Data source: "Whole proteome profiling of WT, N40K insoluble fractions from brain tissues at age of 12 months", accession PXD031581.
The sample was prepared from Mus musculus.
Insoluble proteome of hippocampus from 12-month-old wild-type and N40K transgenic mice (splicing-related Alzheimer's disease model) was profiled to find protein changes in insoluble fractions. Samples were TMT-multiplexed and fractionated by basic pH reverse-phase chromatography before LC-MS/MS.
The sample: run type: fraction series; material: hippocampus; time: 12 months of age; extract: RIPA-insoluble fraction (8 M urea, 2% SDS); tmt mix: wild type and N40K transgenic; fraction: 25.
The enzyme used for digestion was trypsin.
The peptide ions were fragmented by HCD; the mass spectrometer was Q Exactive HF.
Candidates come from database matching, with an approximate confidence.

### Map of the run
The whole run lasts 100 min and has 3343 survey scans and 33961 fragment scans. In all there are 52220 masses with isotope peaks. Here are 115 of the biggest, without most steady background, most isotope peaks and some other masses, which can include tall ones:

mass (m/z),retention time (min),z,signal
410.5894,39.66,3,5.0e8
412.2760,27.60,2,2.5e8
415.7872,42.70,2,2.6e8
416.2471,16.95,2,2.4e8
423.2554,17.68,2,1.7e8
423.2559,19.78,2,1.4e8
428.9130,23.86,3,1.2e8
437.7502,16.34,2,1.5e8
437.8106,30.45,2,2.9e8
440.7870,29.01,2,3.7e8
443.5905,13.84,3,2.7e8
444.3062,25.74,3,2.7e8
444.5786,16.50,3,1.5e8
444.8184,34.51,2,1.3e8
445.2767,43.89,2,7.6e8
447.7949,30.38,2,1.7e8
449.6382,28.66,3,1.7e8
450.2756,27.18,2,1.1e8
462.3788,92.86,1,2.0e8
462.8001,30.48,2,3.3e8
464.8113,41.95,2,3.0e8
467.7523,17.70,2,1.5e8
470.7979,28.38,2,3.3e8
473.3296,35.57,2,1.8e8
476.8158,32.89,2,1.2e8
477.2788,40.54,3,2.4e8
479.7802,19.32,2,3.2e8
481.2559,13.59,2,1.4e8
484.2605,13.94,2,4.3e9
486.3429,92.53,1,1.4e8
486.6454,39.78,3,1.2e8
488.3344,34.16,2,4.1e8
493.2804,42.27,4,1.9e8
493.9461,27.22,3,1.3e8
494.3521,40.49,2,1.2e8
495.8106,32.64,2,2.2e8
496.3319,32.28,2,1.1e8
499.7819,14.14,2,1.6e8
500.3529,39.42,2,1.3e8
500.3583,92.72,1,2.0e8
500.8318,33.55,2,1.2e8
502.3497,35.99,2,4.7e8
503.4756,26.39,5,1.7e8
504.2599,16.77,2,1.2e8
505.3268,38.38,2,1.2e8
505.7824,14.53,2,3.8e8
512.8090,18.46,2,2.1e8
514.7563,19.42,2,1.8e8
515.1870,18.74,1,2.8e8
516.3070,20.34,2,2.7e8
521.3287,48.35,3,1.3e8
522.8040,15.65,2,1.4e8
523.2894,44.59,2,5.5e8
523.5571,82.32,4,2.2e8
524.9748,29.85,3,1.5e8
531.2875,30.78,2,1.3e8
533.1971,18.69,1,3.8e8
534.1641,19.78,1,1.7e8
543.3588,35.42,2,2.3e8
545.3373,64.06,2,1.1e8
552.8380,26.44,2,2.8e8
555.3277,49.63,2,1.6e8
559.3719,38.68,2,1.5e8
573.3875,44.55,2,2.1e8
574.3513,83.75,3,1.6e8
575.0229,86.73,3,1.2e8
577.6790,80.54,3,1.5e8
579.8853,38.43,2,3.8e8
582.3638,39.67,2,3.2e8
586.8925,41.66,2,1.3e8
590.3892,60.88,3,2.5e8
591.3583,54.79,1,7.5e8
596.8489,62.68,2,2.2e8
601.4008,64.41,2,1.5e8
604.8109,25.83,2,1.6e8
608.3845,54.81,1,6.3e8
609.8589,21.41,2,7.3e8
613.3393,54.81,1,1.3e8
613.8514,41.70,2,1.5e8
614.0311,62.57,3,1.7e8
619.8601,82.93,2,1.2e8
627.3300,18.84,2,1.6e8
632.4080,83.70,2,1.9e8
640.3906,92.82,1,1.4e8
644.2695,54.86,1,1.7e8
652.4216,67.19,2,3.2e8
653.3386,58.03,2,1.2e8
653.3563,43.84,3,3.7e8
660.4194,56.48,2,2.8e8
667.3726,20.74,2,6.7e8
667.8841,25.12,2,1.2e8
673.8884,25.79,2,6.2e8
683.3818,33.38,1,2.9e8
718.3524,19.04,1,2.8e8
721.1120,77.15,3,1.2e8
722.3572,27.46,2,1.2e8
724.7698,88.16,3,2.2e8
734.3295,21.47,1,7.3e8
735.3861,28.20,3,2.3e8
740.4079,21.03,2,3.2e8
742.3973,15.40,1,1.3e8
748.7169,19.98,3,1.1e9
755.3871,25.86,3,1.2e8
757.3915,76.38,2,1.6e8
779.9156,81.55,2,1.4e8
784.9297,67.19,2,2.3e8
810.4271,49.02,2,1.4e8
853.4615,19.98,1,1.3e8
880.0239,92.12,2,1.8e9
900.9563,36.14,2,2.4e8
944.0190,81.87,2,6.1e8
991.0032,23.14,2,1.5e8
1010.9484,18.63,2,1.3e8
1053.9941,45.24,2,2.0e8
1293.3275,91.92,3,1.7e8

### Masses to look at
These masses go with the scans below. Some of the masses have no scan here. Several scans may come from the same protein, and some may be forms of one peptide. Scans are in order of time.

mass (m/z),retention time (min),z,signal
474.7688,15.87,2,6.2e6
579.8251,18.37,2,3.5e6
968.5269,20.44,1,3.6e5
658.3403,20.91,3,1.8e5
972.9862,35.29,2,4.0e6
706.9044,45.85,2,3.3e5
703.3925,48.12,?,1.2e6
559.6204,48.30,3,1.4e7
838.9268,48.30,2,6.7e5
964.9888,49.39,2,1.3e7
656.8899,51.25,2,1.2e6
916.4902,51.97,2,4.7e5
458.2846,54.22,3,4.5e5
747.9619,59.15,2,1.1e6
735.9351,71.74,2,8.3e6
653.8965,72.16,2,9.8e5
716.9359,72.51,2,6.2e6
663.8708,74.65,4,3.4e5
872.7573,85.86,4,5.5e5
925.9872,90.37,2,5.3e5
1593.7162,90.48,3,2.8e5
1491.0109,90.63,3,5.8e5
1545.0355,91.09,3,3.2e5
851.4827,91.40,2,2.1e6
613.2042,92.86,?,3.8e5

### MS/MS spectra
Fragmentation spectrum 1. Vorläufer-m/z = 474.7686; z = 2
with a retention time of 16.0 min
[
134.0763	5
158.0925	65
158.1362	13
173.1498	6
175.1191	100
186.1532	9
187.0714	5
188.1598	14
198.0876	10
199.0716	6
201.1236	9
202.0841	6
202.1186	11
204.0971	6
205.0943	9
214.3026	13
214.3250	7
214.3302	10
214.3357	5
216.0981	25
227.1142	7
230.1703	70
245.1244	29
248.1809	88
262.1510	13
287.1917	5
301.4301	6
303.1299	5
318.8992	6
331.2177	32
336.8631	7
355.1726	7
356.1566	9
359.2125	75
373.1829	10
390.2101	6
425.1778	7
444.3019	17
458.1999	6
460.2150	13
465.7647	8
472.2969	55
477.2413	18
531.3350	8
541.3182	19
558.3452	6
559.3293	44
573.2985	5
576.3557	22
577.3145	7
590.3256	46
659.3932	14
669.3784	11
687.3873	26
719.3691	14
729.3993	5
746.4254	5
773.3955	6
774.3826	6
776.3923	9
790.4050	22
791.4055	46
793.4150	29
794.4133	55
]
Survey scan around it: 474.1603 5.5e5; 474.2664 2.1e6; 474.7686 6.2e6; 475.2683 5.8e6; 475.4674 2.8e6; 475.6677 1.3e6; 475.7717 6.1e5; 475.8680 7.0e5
Shortlist:
#1 (tmt)-ELSGASR (prob. 0.95)
From: Isoform 2 of Doublesex- and mab-3-related transcription factor C1 (Dmrtc1, Q9D9R7-2)
Labelled peaks:
158.0925,y1-NH3
175.1191,y1
198.0876,int(SGA-H2O)
201.1236,int(LS)
216.0981,int(SGA)
230.1703,whole tag
245.1244,y2-NH3
262.1510,y2
303.1299,int(SGAS)
331.2177,a1
359.2125,b1
373.1829,y4-NH3
390.2101,y4
444.3019,a2
460.2150,y5-NH3
465.7647,precursor-H2O++
472.2969,b2
477.2413,y5
531.3350,a3
541.3182,b3-H2O
559.3293,b3
573.2985,y6-NH3
590.3256,y6
659.3932,a5
669.3784,b5-H2O
687.3873,b5

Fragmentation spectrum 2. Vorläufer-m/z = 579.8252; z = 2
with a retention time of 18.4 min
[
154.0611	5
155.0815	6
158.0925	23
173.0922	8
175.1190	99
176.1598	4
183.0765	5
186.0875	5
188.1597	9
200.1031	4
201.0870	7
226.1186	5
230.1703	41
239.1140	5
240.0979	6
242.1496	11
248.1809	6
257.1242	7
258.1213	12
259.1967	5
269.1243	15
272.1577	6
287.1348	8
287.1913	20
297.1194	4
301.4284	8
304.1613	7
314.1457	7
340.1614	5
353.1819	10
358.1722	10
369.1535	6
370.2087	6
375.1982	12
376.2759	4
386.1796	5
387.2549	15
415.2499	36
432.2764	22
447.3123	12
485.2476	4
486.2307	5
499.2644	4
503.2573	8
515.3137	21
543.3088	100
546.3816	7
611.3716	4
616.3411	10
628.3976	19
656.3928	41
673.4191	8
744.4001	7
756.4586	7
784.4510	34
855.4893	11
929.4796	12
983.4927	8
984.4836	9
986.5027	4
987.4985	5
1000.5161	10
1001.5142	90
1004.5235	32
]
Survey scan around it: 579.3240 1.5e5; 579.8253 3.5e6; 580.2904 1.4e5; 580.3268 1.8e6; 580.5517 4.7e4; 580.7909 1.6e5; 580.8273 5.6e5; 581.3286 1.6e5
Shortlist:
#1 (tmt)-GQQLQAER (prob. 0.99)
From: a variant or close relative of Myosin-11 (Myh11, O08638)
Labelled peaks:
158.0925,y1-NH3
173.0922,int(AE-CO)
175.1190,y1
183.0765,int(AE-H2O)
200.1031,int(QA)
201.0870,int(AE)
230.1703,whole tag
242.1496,int(QL)
257.1242,int(QQ)
259.1967,a1
287.1348,y2-NH3
287.1913,b1
304.1613,y2
358.1722,y3-NH3
370.2087,int(QQL)
375.1982,y3
387.2549,a2
415.2499,b2
485.2476,y4-H2O
486.2307,y4-NH3
503.2573,y4
515.3137,a3
543.3088,b3
616.3411,y5
628.3976,a4
656.3928,b4
744.4001,y6
756.4586,a5
784.4510,b5
855.4893,b6

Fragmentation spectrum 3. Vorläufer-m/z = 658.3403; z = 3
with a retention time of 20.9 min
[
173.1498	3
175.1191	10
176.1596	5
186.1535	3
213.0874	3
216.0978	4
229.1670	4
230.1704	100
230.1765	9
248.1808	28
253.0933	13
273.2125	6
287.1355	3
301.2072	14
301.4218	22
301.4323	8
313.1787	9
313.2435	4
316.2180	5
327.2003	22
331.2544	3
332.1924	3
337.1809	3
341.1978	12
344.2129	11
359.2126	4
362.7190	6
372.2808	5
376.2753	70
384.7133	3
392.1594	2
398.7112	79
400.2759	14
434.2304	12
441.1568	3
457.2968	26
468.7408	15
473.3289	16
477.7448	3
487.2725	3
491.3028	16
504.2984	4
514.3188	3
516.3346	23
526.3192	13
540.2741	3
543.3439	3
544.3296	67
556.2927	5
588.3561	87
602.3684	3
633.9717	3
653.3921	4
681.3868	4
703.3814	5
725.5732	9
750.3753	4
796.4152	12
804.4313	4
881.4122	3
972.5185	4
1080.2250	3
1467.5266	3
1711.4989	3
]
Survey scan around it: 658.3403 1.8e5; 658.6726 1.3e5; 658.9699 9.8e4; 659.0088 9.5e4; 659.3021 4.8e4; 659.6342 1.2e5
Shortlist:
#1 (tmt)-AVGSHDASTNTDPDK(tmt) (prob. 0.99)
From: Ciliogenesis and planar polarity effector 1 (Cplane1, Q8CE72)
Labelled peaks:
213.0874,int(DP)
216.0978,int(TN)
230.1704,whole tag
253.0933,int(HD)
273.2125,a1
301.2072,b1
332.1924,b5-H2O++
341.1978,b5++
372.2808,a2
376.2753,y1
398.7112,b6++
400.2759,b2
434.2304,b7++
457.2968,b3
468.7408,b8-H2O++
477.7448,b8++
491.3028,y2
516.3346,a4
526.3192,b4-H2O
544.3296,b4
588.3561,y3
653.3921,a5
681.3868,b5
703.3814,y4
796.4152,b6
804.4313,y5

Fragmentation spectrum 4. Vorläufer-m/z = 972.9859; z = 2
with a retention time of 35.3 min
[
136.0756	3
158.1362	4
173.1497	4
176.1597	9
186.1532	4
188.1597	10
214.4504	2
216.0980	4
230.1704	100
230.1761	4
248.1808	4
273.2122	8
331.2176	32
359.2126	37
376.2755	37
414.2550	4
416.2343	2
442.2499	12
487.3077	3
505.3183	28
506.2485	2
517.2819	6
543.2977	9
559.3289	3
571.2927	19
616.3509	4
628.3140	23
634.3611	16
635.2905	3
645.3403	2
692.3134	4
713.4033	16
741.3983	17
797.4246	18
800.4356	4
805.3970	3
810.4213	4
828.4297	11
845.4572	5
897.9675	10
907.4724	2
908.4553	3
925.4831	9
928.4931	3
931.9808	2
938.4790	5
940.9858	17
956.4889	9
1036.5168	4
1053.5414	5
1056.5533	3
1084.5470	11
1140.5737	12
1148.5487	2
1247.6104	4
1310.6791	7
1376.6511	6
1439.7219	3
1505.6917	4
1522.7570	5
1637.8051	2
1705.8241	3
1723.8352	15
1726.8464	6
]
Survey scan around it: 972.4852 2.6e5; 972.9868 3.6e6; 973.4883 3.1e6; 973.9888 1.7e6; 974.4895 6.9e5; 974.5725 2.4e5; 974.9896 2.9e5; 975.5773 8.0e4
Shortlist:
#1 (tmt)-EM(ox)EGLSQQYEEK(tmt) (prob. 0.99)
From: Myosin-11 (Myh11, O08638)
Labelled peaks:
136.0756,imm(Y)
230.1704,whole tag
331.2176,a1
359.2126,b1
376.2755,y1
442.2499,b2-CH4SO
487.3077,y2-H2O
505.3183,y2
506.2485,b2
571.2927,b3-CH4SO
616.3509,y3-H2O
628.3140,b4-CH4SO
634.3611,y3
635.2905,b3
692.3134,b4
741.3983,b5-CH4SO
797.4246,y4
805.3970,b5
828.4297,b6-CH4SO
907.4724,y5-H2O
908.4553,y5-NH3
925.4831,y5
940.9858,precursor-CH4SO++
956.4889,b7-CH4SO
1036.5168,y6-NH3
1053.5414,y6
1084.5470,b8-CH4SO
1140.5737,y7
1148.5487,b8
1247.6104,b9-CH4SO
1310.6791,y9
1376.6511,b10-CH4SO
1439.7219,y10
1505.6917,b11-CH4SO
1522.7570,y11-CH4SO

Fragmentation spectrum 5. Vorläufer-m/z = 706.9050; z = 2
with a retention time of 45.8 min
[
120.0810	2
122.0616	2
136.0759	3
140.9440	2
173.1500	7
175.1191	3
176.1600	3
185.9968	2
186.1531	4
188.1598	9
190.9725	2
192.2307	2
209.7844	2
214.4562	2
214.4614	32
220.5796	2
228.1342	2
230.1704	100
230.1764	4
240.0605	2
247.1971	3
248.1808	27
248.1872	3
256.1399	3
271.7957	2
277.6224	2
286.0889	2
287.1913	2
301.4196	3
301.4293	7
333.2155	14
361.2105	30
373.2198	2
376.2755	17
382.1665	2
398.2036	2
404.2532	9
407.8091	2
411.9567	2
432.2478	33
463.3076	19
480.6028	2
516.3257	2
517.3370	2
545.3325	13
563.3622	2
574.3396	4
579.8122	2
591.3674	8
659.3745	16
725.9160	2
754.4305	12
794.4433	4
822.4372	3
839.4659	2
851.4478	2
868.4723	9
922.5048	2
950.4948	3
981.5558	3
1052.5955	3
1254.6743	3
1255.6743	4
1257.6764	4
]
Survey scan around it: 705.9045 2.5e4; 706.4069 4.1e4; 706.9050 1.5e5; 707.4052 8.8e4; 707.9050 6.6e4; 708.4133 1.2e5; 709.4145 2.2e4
Shortlist:
#1 (tmt)-MALNYQSK(tmt) (prob. 0.99)
From: Phospholipid-transporting ATPase IH (Atp11a, P98197)
Labelled peaks:
136.0759,imm(Y)
228.1342,int(LN)
230.1704,whole tag
333.2155,a1
361.2105,b1
376.2755,y1
404.2532,a2
432.2478,b2
463.3076,y2
517.3370,a3
545.3325,b3
574.3396,y3-NH3
591.3674,y3
659.3745,b4
754.4305,y4
794.4433,a5
822.4372,b5
851.4478,y5-NH3
868.4723,y5
922.5048,a6
950.4948,b6
981.5558,y6
1052.5955,y7

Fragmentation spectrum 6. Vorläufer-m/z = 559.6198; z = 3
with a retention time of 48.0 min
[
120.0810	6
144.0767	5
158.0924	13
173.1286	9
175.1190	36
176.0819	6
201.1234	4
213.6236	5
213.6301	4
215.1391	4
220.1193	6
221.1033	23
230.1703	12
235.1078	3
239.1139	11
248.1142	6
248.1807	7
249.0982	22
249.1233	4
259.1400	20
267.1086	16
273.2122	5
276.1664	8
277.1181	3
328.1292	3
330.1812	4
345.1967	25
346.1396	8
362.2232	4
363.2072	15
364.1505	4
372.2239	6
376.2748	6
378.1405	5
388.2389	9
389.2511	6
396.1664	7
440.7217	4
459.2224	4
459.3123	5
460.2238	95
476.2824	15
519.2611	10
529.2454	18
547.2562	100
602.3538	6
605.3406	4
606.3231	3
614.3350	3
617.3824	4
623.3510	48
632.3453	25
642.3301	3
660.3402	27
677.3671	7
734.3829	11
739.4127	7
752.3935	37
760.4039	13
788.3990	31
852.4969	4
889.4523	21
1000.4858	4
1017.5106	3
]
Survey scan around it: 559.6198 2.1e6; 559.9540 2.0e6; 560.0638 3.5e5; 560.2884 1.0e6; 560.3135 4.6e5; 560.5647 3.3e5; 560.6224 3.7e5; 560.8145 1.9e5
Shortlist:
#1 (tmt)-DN(deam)SIQHEFSLTR (prob. 0.99)
From: Thy-1 membrane glycoprotein (Thy1, P01831)
Labelled peaks:
120.0810,imm(F)
158.0924,y1-NH3
173.1286,int(SI-CO)
175.1190,y1
201.1234,int(SI)
215.1391,int(LT)
230.1703,whole tag
235.1078,int(FS)
239.1139,int(HE-CO)
249.0982,int(HE-H2O)
249.1233,int(EF-CO)
259.1400,y2-NH3
267.1086,int(HE)
276.1664,y2
277.1181,int(EF)
345.1967,b1
346.1396,int(EFS-H2O)
364.1505,int(EFS)
372.2239,y3-NH3
389.2511,y3
460.2238,b2
476.2824,y4
519.2611,a3
529.2454,b3-H2O
547.2562,b3
605.3406,y5-H2O
606.3231,y5-NH3
623.3510,y5
632.3453,a4
642.3301,b4-H2O
660.3402,b4
734.3829,y6-H2O
752.3935,y6
760.4039,a5
788.3990,b5
889.4523,y7
1000.4858,y8-NH3
1017.5106,y8

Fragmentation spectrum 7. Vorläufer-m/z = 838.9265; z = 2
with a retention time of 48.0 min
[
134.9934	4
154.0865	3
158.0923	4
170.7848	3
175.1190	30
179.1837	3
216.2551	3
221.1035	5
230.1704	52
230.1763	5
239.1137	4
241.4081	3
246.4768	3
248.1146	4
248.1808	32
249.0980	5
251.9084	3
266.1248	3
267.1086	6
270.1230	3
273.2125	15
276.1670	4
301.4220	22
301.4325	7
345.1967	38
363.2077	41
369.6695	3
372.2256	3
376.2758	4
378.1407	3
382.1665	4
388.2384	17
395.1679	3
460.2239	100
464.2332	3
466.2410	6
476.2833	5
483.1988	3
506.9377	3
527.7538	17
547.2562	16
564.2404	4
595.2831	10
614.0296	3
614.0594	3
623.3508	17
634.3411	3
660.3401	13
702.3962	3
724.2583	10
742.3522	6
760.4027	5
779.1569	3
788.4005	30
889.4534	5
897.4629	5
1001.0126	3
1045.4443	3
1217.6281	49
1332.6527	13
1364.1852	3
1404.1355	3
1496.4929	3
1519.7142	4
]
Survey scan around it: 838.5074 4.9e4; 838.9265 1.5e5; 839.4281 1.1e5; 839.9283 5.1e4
Same neutral mass as scan 6, in a different charge state and at about the same time. The peaks in common include that scan's b3, b4, b5, y1, y2, y4, y5 and y7.
Shortlist:
#1 (tmt)-DN(deam)SIQHEFSLTR (prob. 0.99)
From: Thy-1 membrane glycoprotein (Thy1, P01831)
Labelled peaks:
158.0923,y1-NH3
175.1190,y1
230.1704,whole tag
239.1137,int(HE-CO)
249.0980,int(HE-H2O)
266.1248,int(QH)
267.1086,int(HE)
276.1670,y2
345.1967,b1
372.2256,y3-NH3
395.1679,int(QHE)
460.2239,b2
466.2410,int(SIQH)
476.2833,y4
527.7538,b7++
547.2562,b3
623.3508,y5
660.3401,b4
760.4027,a5
788.4005,b5
889.4534,y7
1217.6281,y10
1332.6527,y11

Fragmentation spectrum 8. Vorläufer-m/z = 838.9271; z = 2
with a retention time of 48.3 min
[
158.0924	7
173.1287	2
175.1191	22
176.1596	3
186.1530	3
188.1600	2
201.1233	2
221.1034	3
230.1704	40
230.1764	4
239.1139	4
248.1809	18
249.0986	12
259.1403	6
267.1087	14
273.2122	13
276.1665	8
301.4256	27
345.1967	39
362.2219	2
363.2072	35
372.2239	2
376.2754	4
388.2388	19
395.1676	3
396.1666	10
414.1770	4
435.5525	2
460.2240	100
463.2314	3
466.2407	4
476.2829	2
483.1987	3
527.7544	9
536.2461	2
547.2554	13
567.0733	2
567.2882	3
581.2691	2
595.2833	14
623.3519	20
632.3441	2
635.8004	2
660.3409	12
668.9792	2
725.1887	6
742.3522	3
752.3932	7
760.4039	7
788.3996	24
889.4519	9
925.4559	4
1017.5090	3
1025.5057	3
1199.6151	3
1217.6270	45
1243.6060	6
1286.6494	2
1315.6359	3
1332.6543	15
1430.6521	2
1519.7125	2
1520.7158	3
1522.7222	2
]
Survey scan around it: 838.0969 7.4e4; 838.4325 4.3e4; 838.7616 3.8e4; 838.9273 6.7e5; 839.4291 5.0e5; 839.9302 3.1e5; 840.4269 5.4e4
The same precursor as scan 7 and at about the same time. The peaks in common include that scan's b7++, y1, y2, y4, y5, y7, y10 and y11.
Shortlist:
#1 (tmt)-DN(deam)SIQHEFSLTR (prob. 0.99)
From: Thy-1 membrane glycoprotein (Thy1, P01831)
Labelled peaks:
158.0924,y1-NH3
173.1287,int(SI-CO)
175.1191,y1
201.1233,int(SI)
230.1704,whole tag
239.1139,int(HE-CO)
249.0986,int(HE-H2O)
259.1403,y2-NH3
267.1087,int(HE)
276.1665,y2
345.1967,b1
372.2239,y3-NH3
395.1676,int(QHE)
396.1666,int(HEF-H2O)
414.1770,int(HEF)
460.2240,b2
463.2314,b6++
466.2407,int(SIQH)
476.2829,y4
527.7544,b7++
547.2554,b3
623.3519,y5
632.3441,a4
635.8004,b9-H2O++
660.3409,b4
752.3932,y6
760.4039,a5
788.3996,b5
889.4519,y7
925.4559,b6
1017.5090,y8
1199.6151,y10-H2O
1217.6270,y10
1315.6359,y11-NH3
1332.6543,y11

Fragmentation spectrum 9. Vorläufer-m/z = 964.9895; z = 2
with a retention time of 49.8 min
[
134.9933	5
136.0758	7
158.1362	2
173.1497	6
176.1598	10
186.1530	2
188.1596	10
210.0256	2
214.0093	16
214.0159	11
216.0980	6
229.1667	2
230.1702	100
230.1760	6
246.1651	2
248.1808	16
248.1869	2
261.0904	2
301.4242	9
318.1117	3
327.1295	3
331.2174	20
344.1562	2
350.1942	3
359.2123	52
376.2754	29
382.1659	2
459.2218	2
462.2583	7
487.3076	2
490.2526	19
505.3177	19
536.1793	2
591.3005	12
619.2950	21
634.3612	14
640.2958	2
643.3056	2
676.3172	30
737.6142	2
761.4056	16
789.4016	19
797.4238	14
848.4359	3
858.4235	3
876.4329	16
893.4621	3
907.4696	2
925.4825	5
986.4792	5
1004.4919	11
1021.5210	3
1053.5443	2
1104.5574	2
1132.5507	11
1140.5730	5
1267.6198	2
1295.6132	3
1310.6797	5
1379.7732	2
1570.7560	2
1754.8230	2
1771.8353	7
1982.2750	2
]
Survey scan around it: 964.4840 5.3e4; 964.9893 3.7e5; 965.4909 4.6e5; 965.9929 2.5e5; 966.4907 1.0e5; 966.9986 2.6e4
Against scan 4, the neutral mass is about 15.99 Da lighter. Shared peaks include that scan's y1, y2, y3, y4, y5, y6, y7 and y9. Moved by the same mass: scan 4's b2 to 490.2526, b3 to 619.2950, b4 to 676.3172, b5 to 789.4016, b8 to 1132.5507.
Shortlist:
#1 (tmt)-EMEGLSQQYEEK(tmt) (prob. 0.99)
From: Myosin-11 (Myh11, O08638)
Labelled peaks:
136.0758,imm(Y)
216.0980,int(SQ)
230.1702,whole tag
261.0904,int(ME)
318.1117,int(MEG)
331.2174,a1
344.1562,int(SQQ)
359.2123,b1
376.2754,y1
462.2583,a2
487.3076,y2-H2O
490.2526,b2
505.3177,y2
591.3005,a3
619.2950,b3
634.3612,y3
676.3172,b4
761.4056,a5
789.4016,b5
797.4238,y4
848.4359,a6
858.4235,b6-H2O
876.4329,b6
907.4696,y5-H2O
925.4825,y5
986.4792,b7-H2O
1004.4919,b7
1053.5443,y6
1104.5574,a8
1132.5507,b8
1140.5730,y7
1267.6198,a9
1295.6132,b9
1310.6797,y9
1570.7560,y11

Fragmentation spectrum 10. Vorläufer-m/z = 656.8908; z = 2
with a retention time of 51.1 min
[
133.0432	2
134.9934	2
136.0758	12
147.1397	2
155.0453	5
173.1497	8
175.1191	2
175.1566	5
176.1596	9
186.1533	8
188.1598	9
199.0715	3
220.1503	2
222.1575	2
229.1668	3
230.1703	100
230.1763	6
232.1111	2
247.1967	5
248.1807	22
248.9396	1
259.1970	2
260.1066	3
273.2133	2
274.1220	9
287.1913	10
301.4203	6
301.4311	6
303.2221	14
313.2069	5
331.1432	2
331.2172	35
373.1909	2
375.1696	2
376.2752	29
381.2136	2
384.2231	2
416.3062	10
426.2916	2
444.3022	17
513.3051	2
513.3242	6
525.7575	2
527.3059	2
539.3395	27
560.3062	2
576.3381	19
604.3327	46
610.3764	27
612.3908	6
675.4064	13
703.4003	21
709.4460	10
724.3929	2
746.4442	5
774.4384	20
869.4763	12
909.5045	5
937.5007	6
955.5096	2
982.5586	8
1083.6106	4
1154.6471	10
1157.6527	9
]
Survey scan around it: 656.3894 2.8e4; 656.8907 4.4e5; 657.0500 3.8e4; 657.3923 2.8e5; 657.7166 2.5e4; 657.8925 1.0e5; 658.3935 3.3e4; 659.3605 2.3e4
Shortlist:
#1 (tmt)-TLC(cam)VAYK(tmt) (prob. 0.99)
From: Phospholipid-transporting ATPase IH (Atp11a, P98197)
Labelled peaks:
133.0432,imm(C(cam))
136.0758,imm(Y)
230.1703,whole tag
232.1111,int(C(cam)V-CO)
260.1066,int(C(cam)V)
274.1220,int(LC(cam))
303.2221,a1
331.1432,int(C(cam)VA)
331.2172,b1
373.1909,int(LC(cam)V)
376.2752,y1
416.3062,a2
426.2916,b2-H2O
444.3022,b2
539.3395,y2
576.3381,a3
604.3327,b3
610.3764,y3
675.4064,a4
703.4003,b4
709.4460,y4
746.4442,a5
774.4384,b5
869.4763,y5
909.5045,a6
937.5007,b6
982.5586,y6

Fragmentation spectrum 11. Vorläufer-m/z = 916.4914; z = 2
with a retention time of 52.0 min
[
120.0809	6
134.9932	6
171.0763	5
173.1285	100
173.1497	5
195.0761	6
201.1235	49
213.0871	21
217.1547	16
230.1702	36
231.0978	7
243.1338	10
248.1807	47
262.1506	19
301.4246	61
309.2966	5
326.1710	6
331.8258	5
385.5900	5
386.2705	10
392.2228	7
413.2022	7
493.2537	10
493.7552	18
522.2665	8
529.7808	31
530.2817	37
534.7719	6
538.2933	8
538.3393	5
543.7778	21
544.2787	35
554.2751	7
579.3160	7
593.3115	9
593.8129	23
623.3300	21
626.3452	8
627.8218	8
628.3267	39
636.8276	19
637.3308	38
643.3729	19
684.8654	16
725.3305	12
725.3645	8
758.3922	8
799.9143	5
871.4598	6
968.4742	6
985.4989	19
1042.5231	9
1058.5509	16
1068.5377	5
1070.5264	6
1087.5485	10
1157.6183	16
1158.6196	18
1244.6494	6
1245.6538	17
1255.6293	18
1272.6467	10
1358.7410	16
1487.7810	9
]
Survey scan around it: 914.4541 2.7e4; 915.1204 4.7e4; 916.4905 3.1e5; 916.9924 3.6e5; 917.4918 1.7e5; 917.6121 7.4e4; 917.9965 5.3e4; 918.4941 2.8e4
Shortlist:
#1 (tmt)-RQEGNGNTVSIETVV (prob. 0.99)
From: Proto-oncogene Mas (Mas1, P30554)
Labelled peaks:
217.1547,y2
230.1702,whole tag
386.2705,b1
493.2537,b7++
534.7719,b8-H2O++
543.7778,b8++
593.3115,b9++
626.3452,b3-NH3
627.8218,b10-H2O++
636.8276,b10++
643.3729,b3
871.4598,b6
968.4742,b7-NH3
985.4989,b7
1068.5377,b8-H2O
1244.6494,a10
1255.6293,b10-NH3
1272.6467,b10

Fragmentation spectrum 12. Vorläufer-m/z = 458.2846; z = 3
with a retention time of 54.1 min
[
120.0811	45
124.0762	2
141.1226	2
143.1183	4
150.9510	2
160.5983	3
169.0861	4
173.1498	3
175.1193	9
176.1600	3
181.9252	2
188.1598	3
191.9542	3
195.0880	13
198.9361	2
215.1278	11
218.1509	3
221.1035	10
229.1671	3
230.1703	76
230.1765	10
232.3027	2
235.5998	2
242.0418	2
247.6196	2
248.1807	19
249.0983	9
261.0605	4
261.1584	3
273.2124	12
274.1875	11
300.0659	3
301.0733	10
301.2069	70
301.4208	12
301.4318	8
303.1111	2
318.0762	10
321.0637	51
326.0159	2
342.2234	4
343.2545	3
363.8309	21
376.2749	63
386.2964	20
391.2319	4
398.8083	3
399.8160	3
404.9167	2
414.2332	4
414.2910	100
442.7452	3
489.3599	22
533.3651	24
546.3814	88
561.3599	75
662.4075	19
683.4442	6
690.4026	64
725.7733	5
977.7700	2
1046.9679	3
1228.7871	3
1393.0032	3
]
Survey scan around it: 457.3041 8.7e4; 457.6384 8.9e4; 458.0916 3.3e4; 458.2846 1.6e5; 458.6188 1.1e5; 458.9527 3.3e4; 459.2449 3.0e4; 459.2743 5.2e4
Shortlist:
#1 (tmt)-ALFEHGLK(tmt) (prob. 0.99)
From: Small G protein signaling modulator 3 (Sgsm3, Q8VCZ6)
Labelled peaks:
120.0811,imm(F)
195.0880,int(HG)
230.1703,whole tag
261.1584,int(LF)
273.2124,a1
301.2069,b1
342.2234,y4++
376.2749,y1
386.2964,a2
414.2332,b5++
414.2910,b2
442.7452,b6++
489.3599,y2
533.3651,a3
546.3814,y3
561.3599,b3
662.4075,a4
683.4442,y4
690.4026,b4

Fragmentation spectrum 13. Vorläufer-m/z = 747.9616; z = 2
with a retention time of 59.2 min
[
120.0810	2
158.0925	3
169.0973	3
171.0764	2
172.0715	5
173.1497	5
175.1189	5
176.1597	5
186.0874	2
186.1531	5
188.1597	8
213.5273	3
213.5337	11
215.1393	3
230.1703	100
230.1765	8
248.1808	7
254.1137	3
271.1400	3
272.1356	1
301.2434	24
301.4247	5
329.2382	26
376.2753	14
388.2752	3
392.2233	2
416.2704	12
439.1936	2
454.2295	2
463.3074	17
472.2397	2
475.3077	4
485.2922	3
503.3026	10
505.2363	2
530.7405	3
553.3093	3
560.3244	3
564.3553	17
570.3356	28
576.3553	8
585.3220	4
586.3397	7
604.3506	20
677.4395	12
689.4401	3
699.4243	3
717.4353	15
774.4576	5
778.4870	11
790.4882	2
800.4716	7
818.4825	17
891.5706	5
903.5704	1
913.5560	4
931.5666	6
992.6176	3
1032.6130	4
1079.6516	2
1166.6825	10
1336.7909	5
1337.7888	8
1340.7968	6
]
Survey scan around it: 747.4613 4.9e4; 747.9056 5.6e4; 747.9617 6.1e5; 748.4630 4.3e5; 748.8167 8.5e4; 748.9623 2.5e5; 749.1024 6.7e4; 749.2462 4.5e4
Shortlist:
#1 (tmt)-VSSTLTLTSK(tmt) (prob. 0.99)
From: FERRY endosomal RAB5 effector complex subunit 3 (Ferry3, Q91YN0)
Labelled peaks:
215.1393,int(TL)
230.1703,whole tag
301.2434,a1
329.2382,b1
376.2753,y1
388.2752,a2
416.2704,b2
463.3074,y2
475.3077,a3
485.2922,b3-H2O
503.3026,b3
564.3553,y3
576.3553,a4
586.3397,b4-H2O
604.3506,b4
677.4395,y4
689.4401,a5
699.4243,b5-H2O
717.4353,b5
778.4870,y5
790.4882,a6
800.4716,b6-H2O
818.4825,b6
891.5706,y6
903.5704,a7
913.5560,b7-H2O
931.5666,b7
992.6176,y7
1032.6130,b8
1079.6516,y8
1166.6825,y9

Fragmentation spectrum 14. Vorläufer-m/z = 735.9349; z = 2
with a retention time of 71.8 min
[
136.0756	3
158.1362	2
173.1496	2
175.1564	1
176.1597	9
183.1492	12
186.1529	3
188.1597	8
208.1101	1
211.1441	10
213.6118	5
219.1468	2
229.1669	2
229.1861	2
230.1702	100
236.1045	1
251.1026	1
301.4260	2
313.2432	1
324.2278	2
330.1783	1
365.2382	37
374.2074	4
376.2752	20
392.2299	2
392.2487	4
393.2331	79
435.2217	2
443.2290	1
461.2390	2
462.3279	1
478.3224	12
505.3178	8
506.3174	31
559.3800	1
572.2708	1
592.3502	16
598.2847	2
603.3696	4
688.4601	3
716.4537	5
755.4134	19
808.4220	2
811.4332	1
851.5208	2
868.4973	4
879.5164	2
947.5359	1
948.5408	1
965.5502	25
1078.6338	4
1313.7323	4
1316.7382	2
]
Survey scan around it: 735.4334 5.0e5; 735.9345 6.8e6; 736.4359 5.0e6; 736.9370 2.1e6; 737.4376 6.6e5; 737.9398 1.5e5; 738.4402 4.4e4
Shortlist:
#1 (tmt)-YLPIYSEK(tmt) (prob. 0.99)
From: Myosin-11 (Myh11, O08638)
Labelled peaks:
136.0756,imm(Y)
183.1492,int(LP-CO)
211.1441,int(LP)
230.1702,whole tag
251.1026,int(YS)
324.2278,int(LPI)
365.2382,a1
374.2074,int(PIY)
376.2752,y1
393.2331,b1
461.2390,int(PIYS)
478.3224,a2
505.3178,y2
506.3174,b2
592.3502,y3
603.3696,b3
688.4601,a4
716.4537,b4
755.4134,y4
851.5208,a5
868.4973,y5
879.5164,b5
947.5359,y6-H2O
948.5408,b6-H2O
965.5502,y6
1078.6338,y7

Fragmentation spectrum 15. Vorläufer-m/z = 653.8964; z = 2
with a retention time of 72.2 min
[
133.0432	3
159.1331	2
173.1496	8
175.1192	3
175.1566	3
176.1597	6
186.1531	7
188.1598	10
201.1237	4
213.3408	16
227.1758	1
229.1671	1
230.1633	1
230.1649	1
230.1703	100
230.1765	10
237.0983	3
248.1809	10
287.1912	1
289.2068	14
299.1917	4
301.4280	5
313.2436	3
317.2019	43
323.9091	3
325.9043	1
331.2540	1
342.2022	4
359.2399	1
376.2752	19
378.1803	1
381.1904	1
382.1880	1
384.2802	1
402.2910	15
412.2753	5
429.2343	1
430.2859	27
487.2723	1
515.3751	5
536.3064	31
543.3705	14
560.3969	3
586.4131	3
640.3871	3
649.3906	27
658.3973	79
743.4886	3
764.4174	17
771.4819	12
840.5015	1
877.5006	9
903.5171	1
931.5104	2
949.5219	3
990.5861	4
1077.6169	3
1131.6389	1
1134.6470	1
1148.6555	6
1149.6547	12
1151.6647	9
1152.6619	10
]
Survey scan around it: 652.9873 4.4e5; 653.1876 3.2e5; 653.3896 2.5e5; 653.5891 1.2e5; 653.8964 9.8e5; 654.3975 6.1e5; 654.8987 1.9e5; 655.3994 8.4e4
Shortlist:
#1 (tmt)-SLLDIC(cam)K(tmt) (prob. 0.99)
From: Coiled-coil domain-containing protein 43 (Ccdc43, Q9CR29) (or a close relative)
Labelled peaks:
133.0432,imm(C(cam))
227.1758,int(LL)
230.1703,whole tag
289.2068,a1
317.2019,b1
342.2022,int(LLD)
376.2752,y1
402.2910,a2
412.2753,b2-H2O
430.2859,b2
515.3751,a3
536.3064,y2
543.3705,b3
640.3871,b4-H2O
649.3906,y3
658.3973,b4
743.4886,a5
764.4174,y4
771.4819,b5
877.5006,y5
903.5171,a6
931.5104,b6
990.5861,y6

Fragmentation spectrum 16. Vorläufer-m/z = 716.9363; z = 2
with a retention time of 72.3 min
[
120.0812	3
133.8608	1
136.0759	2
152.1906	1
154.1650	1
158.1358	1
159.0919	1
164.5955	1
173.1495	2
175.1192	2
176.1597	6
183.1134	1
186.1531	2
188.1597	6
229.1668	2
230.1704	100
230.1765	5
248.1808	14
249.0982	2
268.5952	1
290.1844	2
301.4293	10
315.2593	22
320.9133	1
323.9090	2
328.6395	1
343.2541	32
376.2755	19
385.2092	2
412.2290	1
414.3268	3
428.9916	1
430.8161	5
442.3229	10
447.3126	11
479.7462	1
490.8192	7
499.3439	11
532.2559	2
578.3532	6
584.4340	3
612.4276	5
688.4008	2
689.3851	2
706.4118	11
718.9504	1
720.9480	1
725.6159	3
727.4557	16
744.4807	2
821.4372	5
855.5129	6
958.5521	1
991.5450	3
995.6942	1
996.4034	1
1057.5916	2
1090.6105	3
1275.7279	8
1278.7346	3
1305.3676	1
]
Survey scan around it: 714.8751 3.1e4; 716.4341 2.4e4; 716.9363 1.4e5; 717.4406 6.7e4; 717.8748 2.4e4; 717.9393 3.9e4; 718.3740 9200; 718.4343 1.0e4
Shortlist:
#1 (tmt)-IVGLDQMAK(tmt) (prob. 0.99)
From: Myosin-11 (Myh11, O08638)
Labelled peaks:
230.1704,whole tag
315.2593,a1
343.2541,b1
376.2755,y1
385.2092,int(VGLD)
414.3268,a2
442.3229,b2
447.3126,y2
499.3439,b3
578.3532,y3
584.4340,a4
612.4276,b4
688.4008,y4-H2O
689.3851,y4-NH3
706.4118,y4
727.4557,b5
821.4372,y5
855.5129,b6
991.5450,y7
1057.5916,b8
1090.6105,y8

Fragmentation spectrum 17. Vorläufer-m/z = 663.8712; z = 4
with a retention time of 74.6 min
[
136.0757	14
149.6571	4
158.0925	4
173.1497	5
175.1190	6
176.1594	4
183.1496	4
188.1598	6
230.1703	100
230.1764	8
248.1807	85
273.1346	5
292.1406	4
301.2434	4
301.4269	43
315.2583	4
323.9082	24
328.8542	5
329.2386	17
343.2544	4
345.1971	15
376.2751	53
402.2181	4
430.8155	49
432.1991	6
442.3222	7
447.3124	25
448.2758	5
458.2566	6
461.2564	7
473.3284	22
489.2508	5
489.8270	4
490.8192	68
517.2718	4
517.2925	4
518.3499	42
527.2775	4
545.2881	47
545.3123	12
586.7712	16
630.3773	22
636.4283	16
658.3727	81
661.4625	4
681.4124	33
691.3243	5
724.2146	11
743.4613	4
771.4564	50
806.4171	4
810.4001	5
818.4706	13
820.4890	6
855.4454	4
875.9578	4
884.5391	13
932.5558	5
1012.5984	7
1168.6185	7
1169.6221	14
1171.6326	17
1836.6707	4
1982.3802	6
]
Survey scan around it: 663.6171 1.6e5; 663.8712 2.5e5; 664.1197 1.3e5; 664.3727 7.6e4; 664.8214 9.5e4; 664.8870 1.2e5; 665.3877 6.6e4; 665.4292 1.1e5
Shortlist:
#1 (tmt)-NGGSLLIQGPGHC(cam)SLLHYAAK(tmt) picked at isotope +1 (prob. 0.99)
From: Diacylglycerol kinase iota (Dgki, D3YWQ0)
Labelled peaks:
136.0757,imm(Y)
230.1703,whole tag
292.1406,int(PGH)
376.2751,y1
447.3124,y2
458.2566,b3
517.2925,a4
518.3499,y3
527.2775,b4-H2O
545.2881,b4
630.3773,a5
658.3727,b5
681.4124,y4
743.4613,a6
771.4564,b6
818.4706,y5
884.5391,b7
1012.5984,b8

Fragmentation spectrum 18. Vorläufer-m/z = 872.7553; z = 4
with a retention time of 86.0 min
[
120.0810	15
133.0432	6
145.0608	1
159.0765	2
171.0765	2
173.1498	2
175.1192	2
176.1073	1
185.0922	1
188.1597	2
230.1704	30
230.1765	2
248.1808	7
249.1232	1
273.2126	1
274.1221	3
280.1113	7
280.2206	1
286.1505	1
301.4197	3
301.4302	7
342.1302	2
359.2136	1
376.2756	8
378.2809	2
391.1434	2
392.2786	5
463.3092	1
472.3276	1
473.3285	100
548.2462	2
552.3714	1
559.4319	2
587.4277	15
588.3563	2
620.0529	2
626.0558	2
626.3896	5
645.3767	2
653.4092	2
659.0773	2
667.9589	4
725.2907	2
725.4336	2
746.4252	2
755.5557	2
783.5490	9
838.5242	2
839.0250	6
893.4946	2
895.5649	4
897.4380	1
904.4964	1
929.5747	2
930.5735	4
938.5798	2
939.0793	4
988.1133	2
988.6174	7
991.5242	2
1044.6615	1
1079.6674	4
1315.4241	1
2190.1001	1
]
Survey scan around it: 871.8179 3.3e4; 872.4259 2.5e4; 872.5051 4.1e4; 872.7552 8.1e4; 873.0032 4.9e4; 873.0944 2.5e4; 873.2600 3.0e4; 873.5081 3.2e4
Shortlist: unidentified

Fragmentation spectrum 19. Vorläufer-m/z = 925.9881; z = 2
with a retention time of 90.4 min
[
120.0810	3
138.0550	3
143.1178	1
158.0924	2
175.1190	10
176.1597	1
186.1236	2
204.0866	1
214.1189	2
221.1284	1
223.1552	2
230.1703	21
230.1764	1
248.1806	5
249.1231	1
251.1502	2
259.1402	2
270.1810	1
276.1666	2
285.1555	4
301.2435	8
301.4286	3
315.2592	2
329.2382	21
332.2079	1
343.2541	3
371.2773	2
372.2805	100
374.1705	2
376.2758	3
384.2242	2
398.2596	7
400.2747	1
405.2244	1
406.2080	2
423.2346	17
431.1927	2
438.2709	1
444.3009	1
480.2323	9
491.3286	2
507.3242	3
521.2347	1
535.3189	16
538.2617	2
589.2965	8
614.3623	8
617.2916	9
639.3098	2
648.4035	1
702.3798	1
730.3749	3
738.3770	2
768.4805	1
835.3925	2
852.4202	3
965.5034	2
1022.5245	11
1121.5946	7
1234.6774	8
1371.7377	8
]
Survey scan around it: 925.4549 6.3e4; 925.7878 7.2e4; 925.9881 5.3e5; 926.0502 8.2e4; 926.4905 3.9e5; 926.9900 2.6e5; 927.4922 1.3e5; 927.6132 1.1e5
Shortlist:
#1 (tmt)-VC(triox)HLVGINVTDFTR (prob. 0.90)
From: Myosin-11 (Myh11, O08638)
Labelled peaks:
120.0810,imm(F)
158.0924,y1-NH3
175.1190,y1
186.1236,int(NV-CO)
214.1189,int(NV)
221.1284,int(FT-CO)
223.1552,int(HL-CO)
230.1703,whole tag
249.1231,int(FT)
251.1502,int(HL)
259.1402,y2-NH3
270.1810,int(LVG)
276.1666,y2
285.1555,int(GIN)
301.2435,a1
329.2382,b1
384.2242,int(VGIN)
405.2244,y3-H2O
406.2080,y3-NH3
423.2346,y3
480.2323,b2
521.2347,y4-NH3
538.2617,y4
589.2965,a3
617.2916,b3
639.3098,y5
702.3798,a4
730.3749,b4
738.3770,y6
835.3925,y7-NH3
852.4202,y7
965.5034,y8
1022.5245,y9
1121.5946,y10
1234.6774,y11
1371.7377,y12

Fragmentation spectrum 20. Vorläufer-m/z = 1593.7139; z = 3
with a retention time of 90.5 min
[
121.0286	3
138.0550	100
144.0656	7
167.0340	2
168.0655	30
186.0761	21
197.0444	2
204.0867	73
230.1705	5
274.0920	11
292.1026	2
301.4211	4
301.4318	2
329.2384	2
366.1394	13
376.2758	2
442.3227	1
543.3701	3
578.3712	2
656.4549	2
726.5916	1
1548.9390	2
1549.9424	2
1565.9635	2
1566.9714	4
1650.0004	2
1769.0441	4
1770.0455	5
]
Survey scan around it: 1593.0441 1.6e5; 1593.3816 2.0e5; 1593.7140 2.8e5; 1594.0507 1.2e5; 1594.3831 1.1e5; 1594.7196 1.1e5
Shortlist:
#1 (tmt)-VLTLANFTTK(tmt) with an N-glycan of about 3211 Da, composition not settled, taking the precursor as the M+2 isotope peak (prob. 0.90)
From: Thy-1 membrane glycoprotein (Thy1, P01831)
Labelled peaks:
138.0550,HexNAc fragment
144.0656,HexNAc fragment
168.0655,HexNAc-2H2O
186.0761,HexNAc-H2O
204.0867,HexNAc
230.1705,whole tag
274.0920,NeuAc-H2O
292.1026,NeuAc
329.2384,b1
366.1394,HexHexNAc
376.2758,y1
442.3227,b2
543.3701,b3
578.3712,y3
656.4549,b4
1565.9635,Y0
1566.9714,Y0 isotope
1769.0441,Y1
1770.0455,Y1 isotope

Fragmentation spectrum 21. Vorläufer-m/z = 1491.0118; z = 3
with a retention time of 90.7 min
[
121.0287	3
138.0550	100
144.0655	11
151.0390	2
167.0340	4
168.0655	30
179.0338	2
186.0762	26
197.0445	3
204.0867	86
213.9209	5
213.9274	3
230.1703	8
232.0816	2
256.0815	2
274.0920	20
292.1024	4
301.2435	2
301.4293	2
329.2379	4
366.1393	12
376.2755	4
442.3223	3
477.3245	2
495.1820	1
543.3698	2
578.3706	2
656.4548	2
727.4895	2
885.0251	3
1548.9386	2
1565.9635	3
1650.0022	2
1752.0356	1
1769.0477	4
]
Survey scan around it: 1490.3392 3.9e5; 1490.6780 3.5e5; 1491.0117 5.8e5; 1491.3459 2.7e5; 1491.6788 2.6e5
Shortlist:
#1 (tmt)-VLTLANFTTK(tmt) carrying about 2903 Da of N-glycan of unsettled composition, taking the precursor as the M+2 isotope peak (prob. 0.90)
From: Thy-1 membrane glycoprotein (Thy1, P01831)
Labelled peaks:
138.0550,HexNAc fragment
144.0655,HexNAc fragment
168.0655,HexNAc-2H2O
186.0762,HexNAc-H2O
204.0867,HexNAc
230.1703,whole tag
274.0920,NeuAc-H2O
292.1024,NeuAc
301.2435,a1
329.2379,b1
366.1393,HexHexNAc
376.2755,y1
442.3223,b2
477.3245,y2
543.3698,b3
578.3706,y3
656.4548,b4
727.4895,b5
885.0251,Y1++
1565.9635,Y0
1769.0477,Y1

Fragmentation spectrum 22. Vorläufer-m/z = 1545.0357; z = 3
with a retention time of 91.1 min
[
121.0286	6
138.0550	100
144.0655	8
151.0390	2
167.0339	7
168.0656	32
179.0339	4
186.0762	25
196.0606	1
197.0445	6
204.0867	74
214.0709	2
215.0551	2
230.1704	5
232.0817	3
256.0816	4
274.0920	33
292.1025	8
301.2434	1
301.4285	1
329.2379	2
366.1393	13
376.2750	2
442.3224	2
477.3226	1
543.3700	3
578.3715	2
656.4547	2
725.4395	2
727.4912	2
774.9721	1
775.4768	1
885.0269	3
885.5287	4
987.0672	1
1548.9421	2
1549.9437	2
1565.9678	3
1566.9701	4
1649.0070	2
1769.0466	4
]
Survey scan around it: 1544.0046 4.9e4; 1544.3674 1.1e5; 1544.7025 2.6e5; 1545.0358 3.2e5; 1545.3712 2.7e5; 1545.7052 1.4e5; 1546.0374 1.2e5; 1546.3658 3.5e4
Shortlist:
#1 (tmt)-VLTLANFTTK(tmt) with an N-glycan of about 3065 Da, composition not settled, taking the precursor as the M+2 isotope peak (prob. 0.90)
From: Thy-1 membrane glycoprotein (Thy1, P01831)
Labelled peaks:
138.0550,HexNAc fragment
144.0655,HexNAc fragment
168.0656,HexNAc-2H2O
186.0762,HexNAc-H2O
204.0867,HexNAc
230.1704,whole tag
274.0920,NeuAc-H2O
292.1025,NeuAc
301.2434,a1
329.2379,b1
366.1393,HexHexNAc
376.2750,y1
442.3224,b2
477.3226,y2
543.3700,b3
578.3715,y3
656.4547,b4
725.4395,y4
727.4912,b5
885.0269,Y1++
885.5287,Y1++ isotope
1565.9678,Y0
1566.9701,Y0 isotope
1769.0466,Y1

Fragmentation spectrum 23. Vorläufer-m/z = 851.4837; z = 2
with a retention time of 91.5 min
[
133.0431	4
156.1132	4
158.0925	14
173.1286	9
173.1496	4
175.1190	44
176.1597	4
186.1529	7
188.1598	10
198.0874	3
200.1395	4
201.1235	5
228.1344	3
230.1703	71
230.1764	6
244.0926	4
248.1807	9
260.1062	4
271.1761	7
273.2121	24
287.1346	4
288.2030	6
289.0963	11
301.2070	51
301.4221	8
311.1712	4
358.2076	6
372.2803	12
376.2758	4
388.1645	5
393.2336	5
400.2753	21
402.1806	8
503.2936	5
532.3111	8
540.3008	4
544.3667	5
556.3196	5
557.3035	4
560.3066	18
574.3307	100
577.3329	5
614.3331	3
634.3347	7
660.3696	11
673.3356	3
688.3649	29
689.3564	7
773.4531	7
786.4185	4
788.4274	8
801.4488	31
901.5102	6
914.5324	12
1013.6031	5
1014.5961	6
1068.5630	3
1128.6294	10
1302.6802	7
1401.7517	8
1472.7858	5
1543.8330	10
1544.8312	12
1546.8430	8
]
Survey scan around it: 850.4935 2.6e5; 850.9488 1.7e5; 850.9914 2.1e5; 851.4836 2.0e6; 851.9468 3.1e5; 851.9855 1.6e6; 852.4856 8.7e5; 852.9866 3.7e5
Shortlist:
#1 (tmt)-AVC(cam)QLLVDAGASLR (prob. 0.99)
From: Diacylglycerol kinase iota (Dgki, D3YWQ0)
Labelled peaks:
133.0431,imm(C(cam))
158.0925,y1-NH3
173.1286,int(SL-CO)
175.1190,y1
201.1235,int(SL)
230.1703,whole tag
244.0926,int(DAG)
260.1062,int(VC(cam))
271.1761,y2-NH3
273.2121,a1
287.1346,int(AGAS)
288.2030,y2
289.0963,int(C(cam)Q)
301.2070,b1
358.2076,y3-NH3
372.2803,a2
388.1645,int(VC(cam)Q)
400.2753,b2
402.1806,int(C(cam)QL)
503.2936,y5
532.3111,a3
556.3196,y6-H2O
557.3035,y6-NH3
560.3066,b3
574.3307,y6
660.3696,a4
688.3649,b4
689.3564,y7
773.4531,a5
788.4274,y8
801.4488,b5
901.5102,y9
914.5324,b6
1013.6031,b7
1014.5961,y10
1128.6294,b8
1302.6802,y12
1401.7517,y13

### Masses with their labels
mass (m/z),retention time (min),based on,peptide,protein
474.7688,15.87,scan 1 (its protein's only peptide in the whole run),(tmt)-ELSGASR,Dmrtc1 (rests on one peptide)
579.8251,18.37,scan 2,(tmt)-GQQLQAER,a variant or close relative of Myh11
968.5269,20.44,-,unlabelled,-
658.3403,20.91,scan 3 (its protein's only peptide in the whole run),(tmt)-AVGSHDASTNTDPDK(tmt),Cplane1 (rests on one peptide)
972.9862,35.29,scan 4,(tmt)-EM(ox)EGLSQQYEEK(tmt),Myh11
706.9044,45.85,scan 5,(tmt)-MALNYQSK(tmt),Atp11a
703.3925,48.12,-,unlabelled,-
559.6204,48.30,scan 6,(tmt)-DN(deam)SIQHEFSLTR,Thy1
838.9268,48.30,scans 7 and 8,(tmt)-DN(deam)SIQHEFSLTR,Thy1
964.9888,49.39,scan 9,(tmt)-EMEGLSQQYEEK(tmt),Myh11
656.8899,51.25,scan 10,(tmt)-TLC(cam)VAYK(tmt),Atp11a
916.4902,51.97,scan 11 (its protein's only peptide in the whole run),(tmt)-RQEGNGNTVSIETVV,Mas1 (rests on one peptide)
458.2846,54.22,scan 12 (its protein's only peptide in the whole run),(tmt)-ALFEHGLK(tmt),Sgsm3 (rests on one peptide)
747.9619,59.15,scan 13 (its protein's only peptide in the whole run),(tmt)-VSSTLTLTSK(tmt),Ferry3 (rests on one peptide)
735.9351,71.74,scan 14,(tmt)-YLPIYSEK(tmt),Myh11
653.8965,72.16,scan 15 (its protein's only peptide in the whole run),(tmt)-SLLDIC(cam)K(tmt),Ccdc43 (or a close relative) (rests on one peptide)
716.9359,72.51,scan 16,(tmt)-IVGLDQMAK(tmt),Myh11
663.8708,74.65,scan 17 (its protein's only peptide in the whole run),(tmt)-NGGSLLIQGPGHC(cam)SLLHYAAK(tmt) picked at isotope +1,Dgki (rests on one peptide)
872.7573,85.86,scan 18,unlabelled,-
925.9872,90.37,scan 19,(tmt)-VC(triox)HLVGINVTDFTR,Myh11
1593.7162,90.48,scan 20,"(tmt)-VLTLANFTTK(tmt), glycosylated (about 3211 Da of glycan, composition uncertain), taking the precursor as the M+2 isotope peak",Thy1
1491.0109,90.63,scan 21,"(tmt)-VLTLANFTTK(tmt), glycosylated (about 2903 Da of glycan, composition uncertain), taking the precursor as the M+2 isotope peak",Thy1
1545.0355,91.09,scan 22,"(tmt)-VLTLANFTTK(tmt) with an N-glycan of about 3065 Da, composition not settled, taking the precursor as the M+2 isotope peak",Thy1
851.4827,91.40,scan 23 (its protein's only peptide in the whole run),(tmt)-AVC(cam)QLLVDAGASLR,Dgki (rests on one peptide)
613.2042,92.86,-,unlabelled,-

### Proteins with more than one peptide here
- Scans 2, 4, 9, 14, 16 and 19: 5 peptides of Myosin-11 (Myh11, O08638) or of its close relatives.
- Scans 5 and 10: 2 peptides of Phospholipid-transporting ATPase IH (Atp11a, P98197). These scans cover residues 275-282 and 610-616 of its 1187 residues.
- Scans 6, 7, 8, 20, 21 and 22: 2 peptides of Thy-1 membrane glycoprotein (Thy1, P01831). These scans cover residues 46-57 and 89-98 of its 162 residues.
- Scans 17 and 23: 2 peptides of Diacylglycerol kinase iota (Dgki, D3YWQ0). These scans cover residues 933-953 and 994-1007 of its 1050 residues.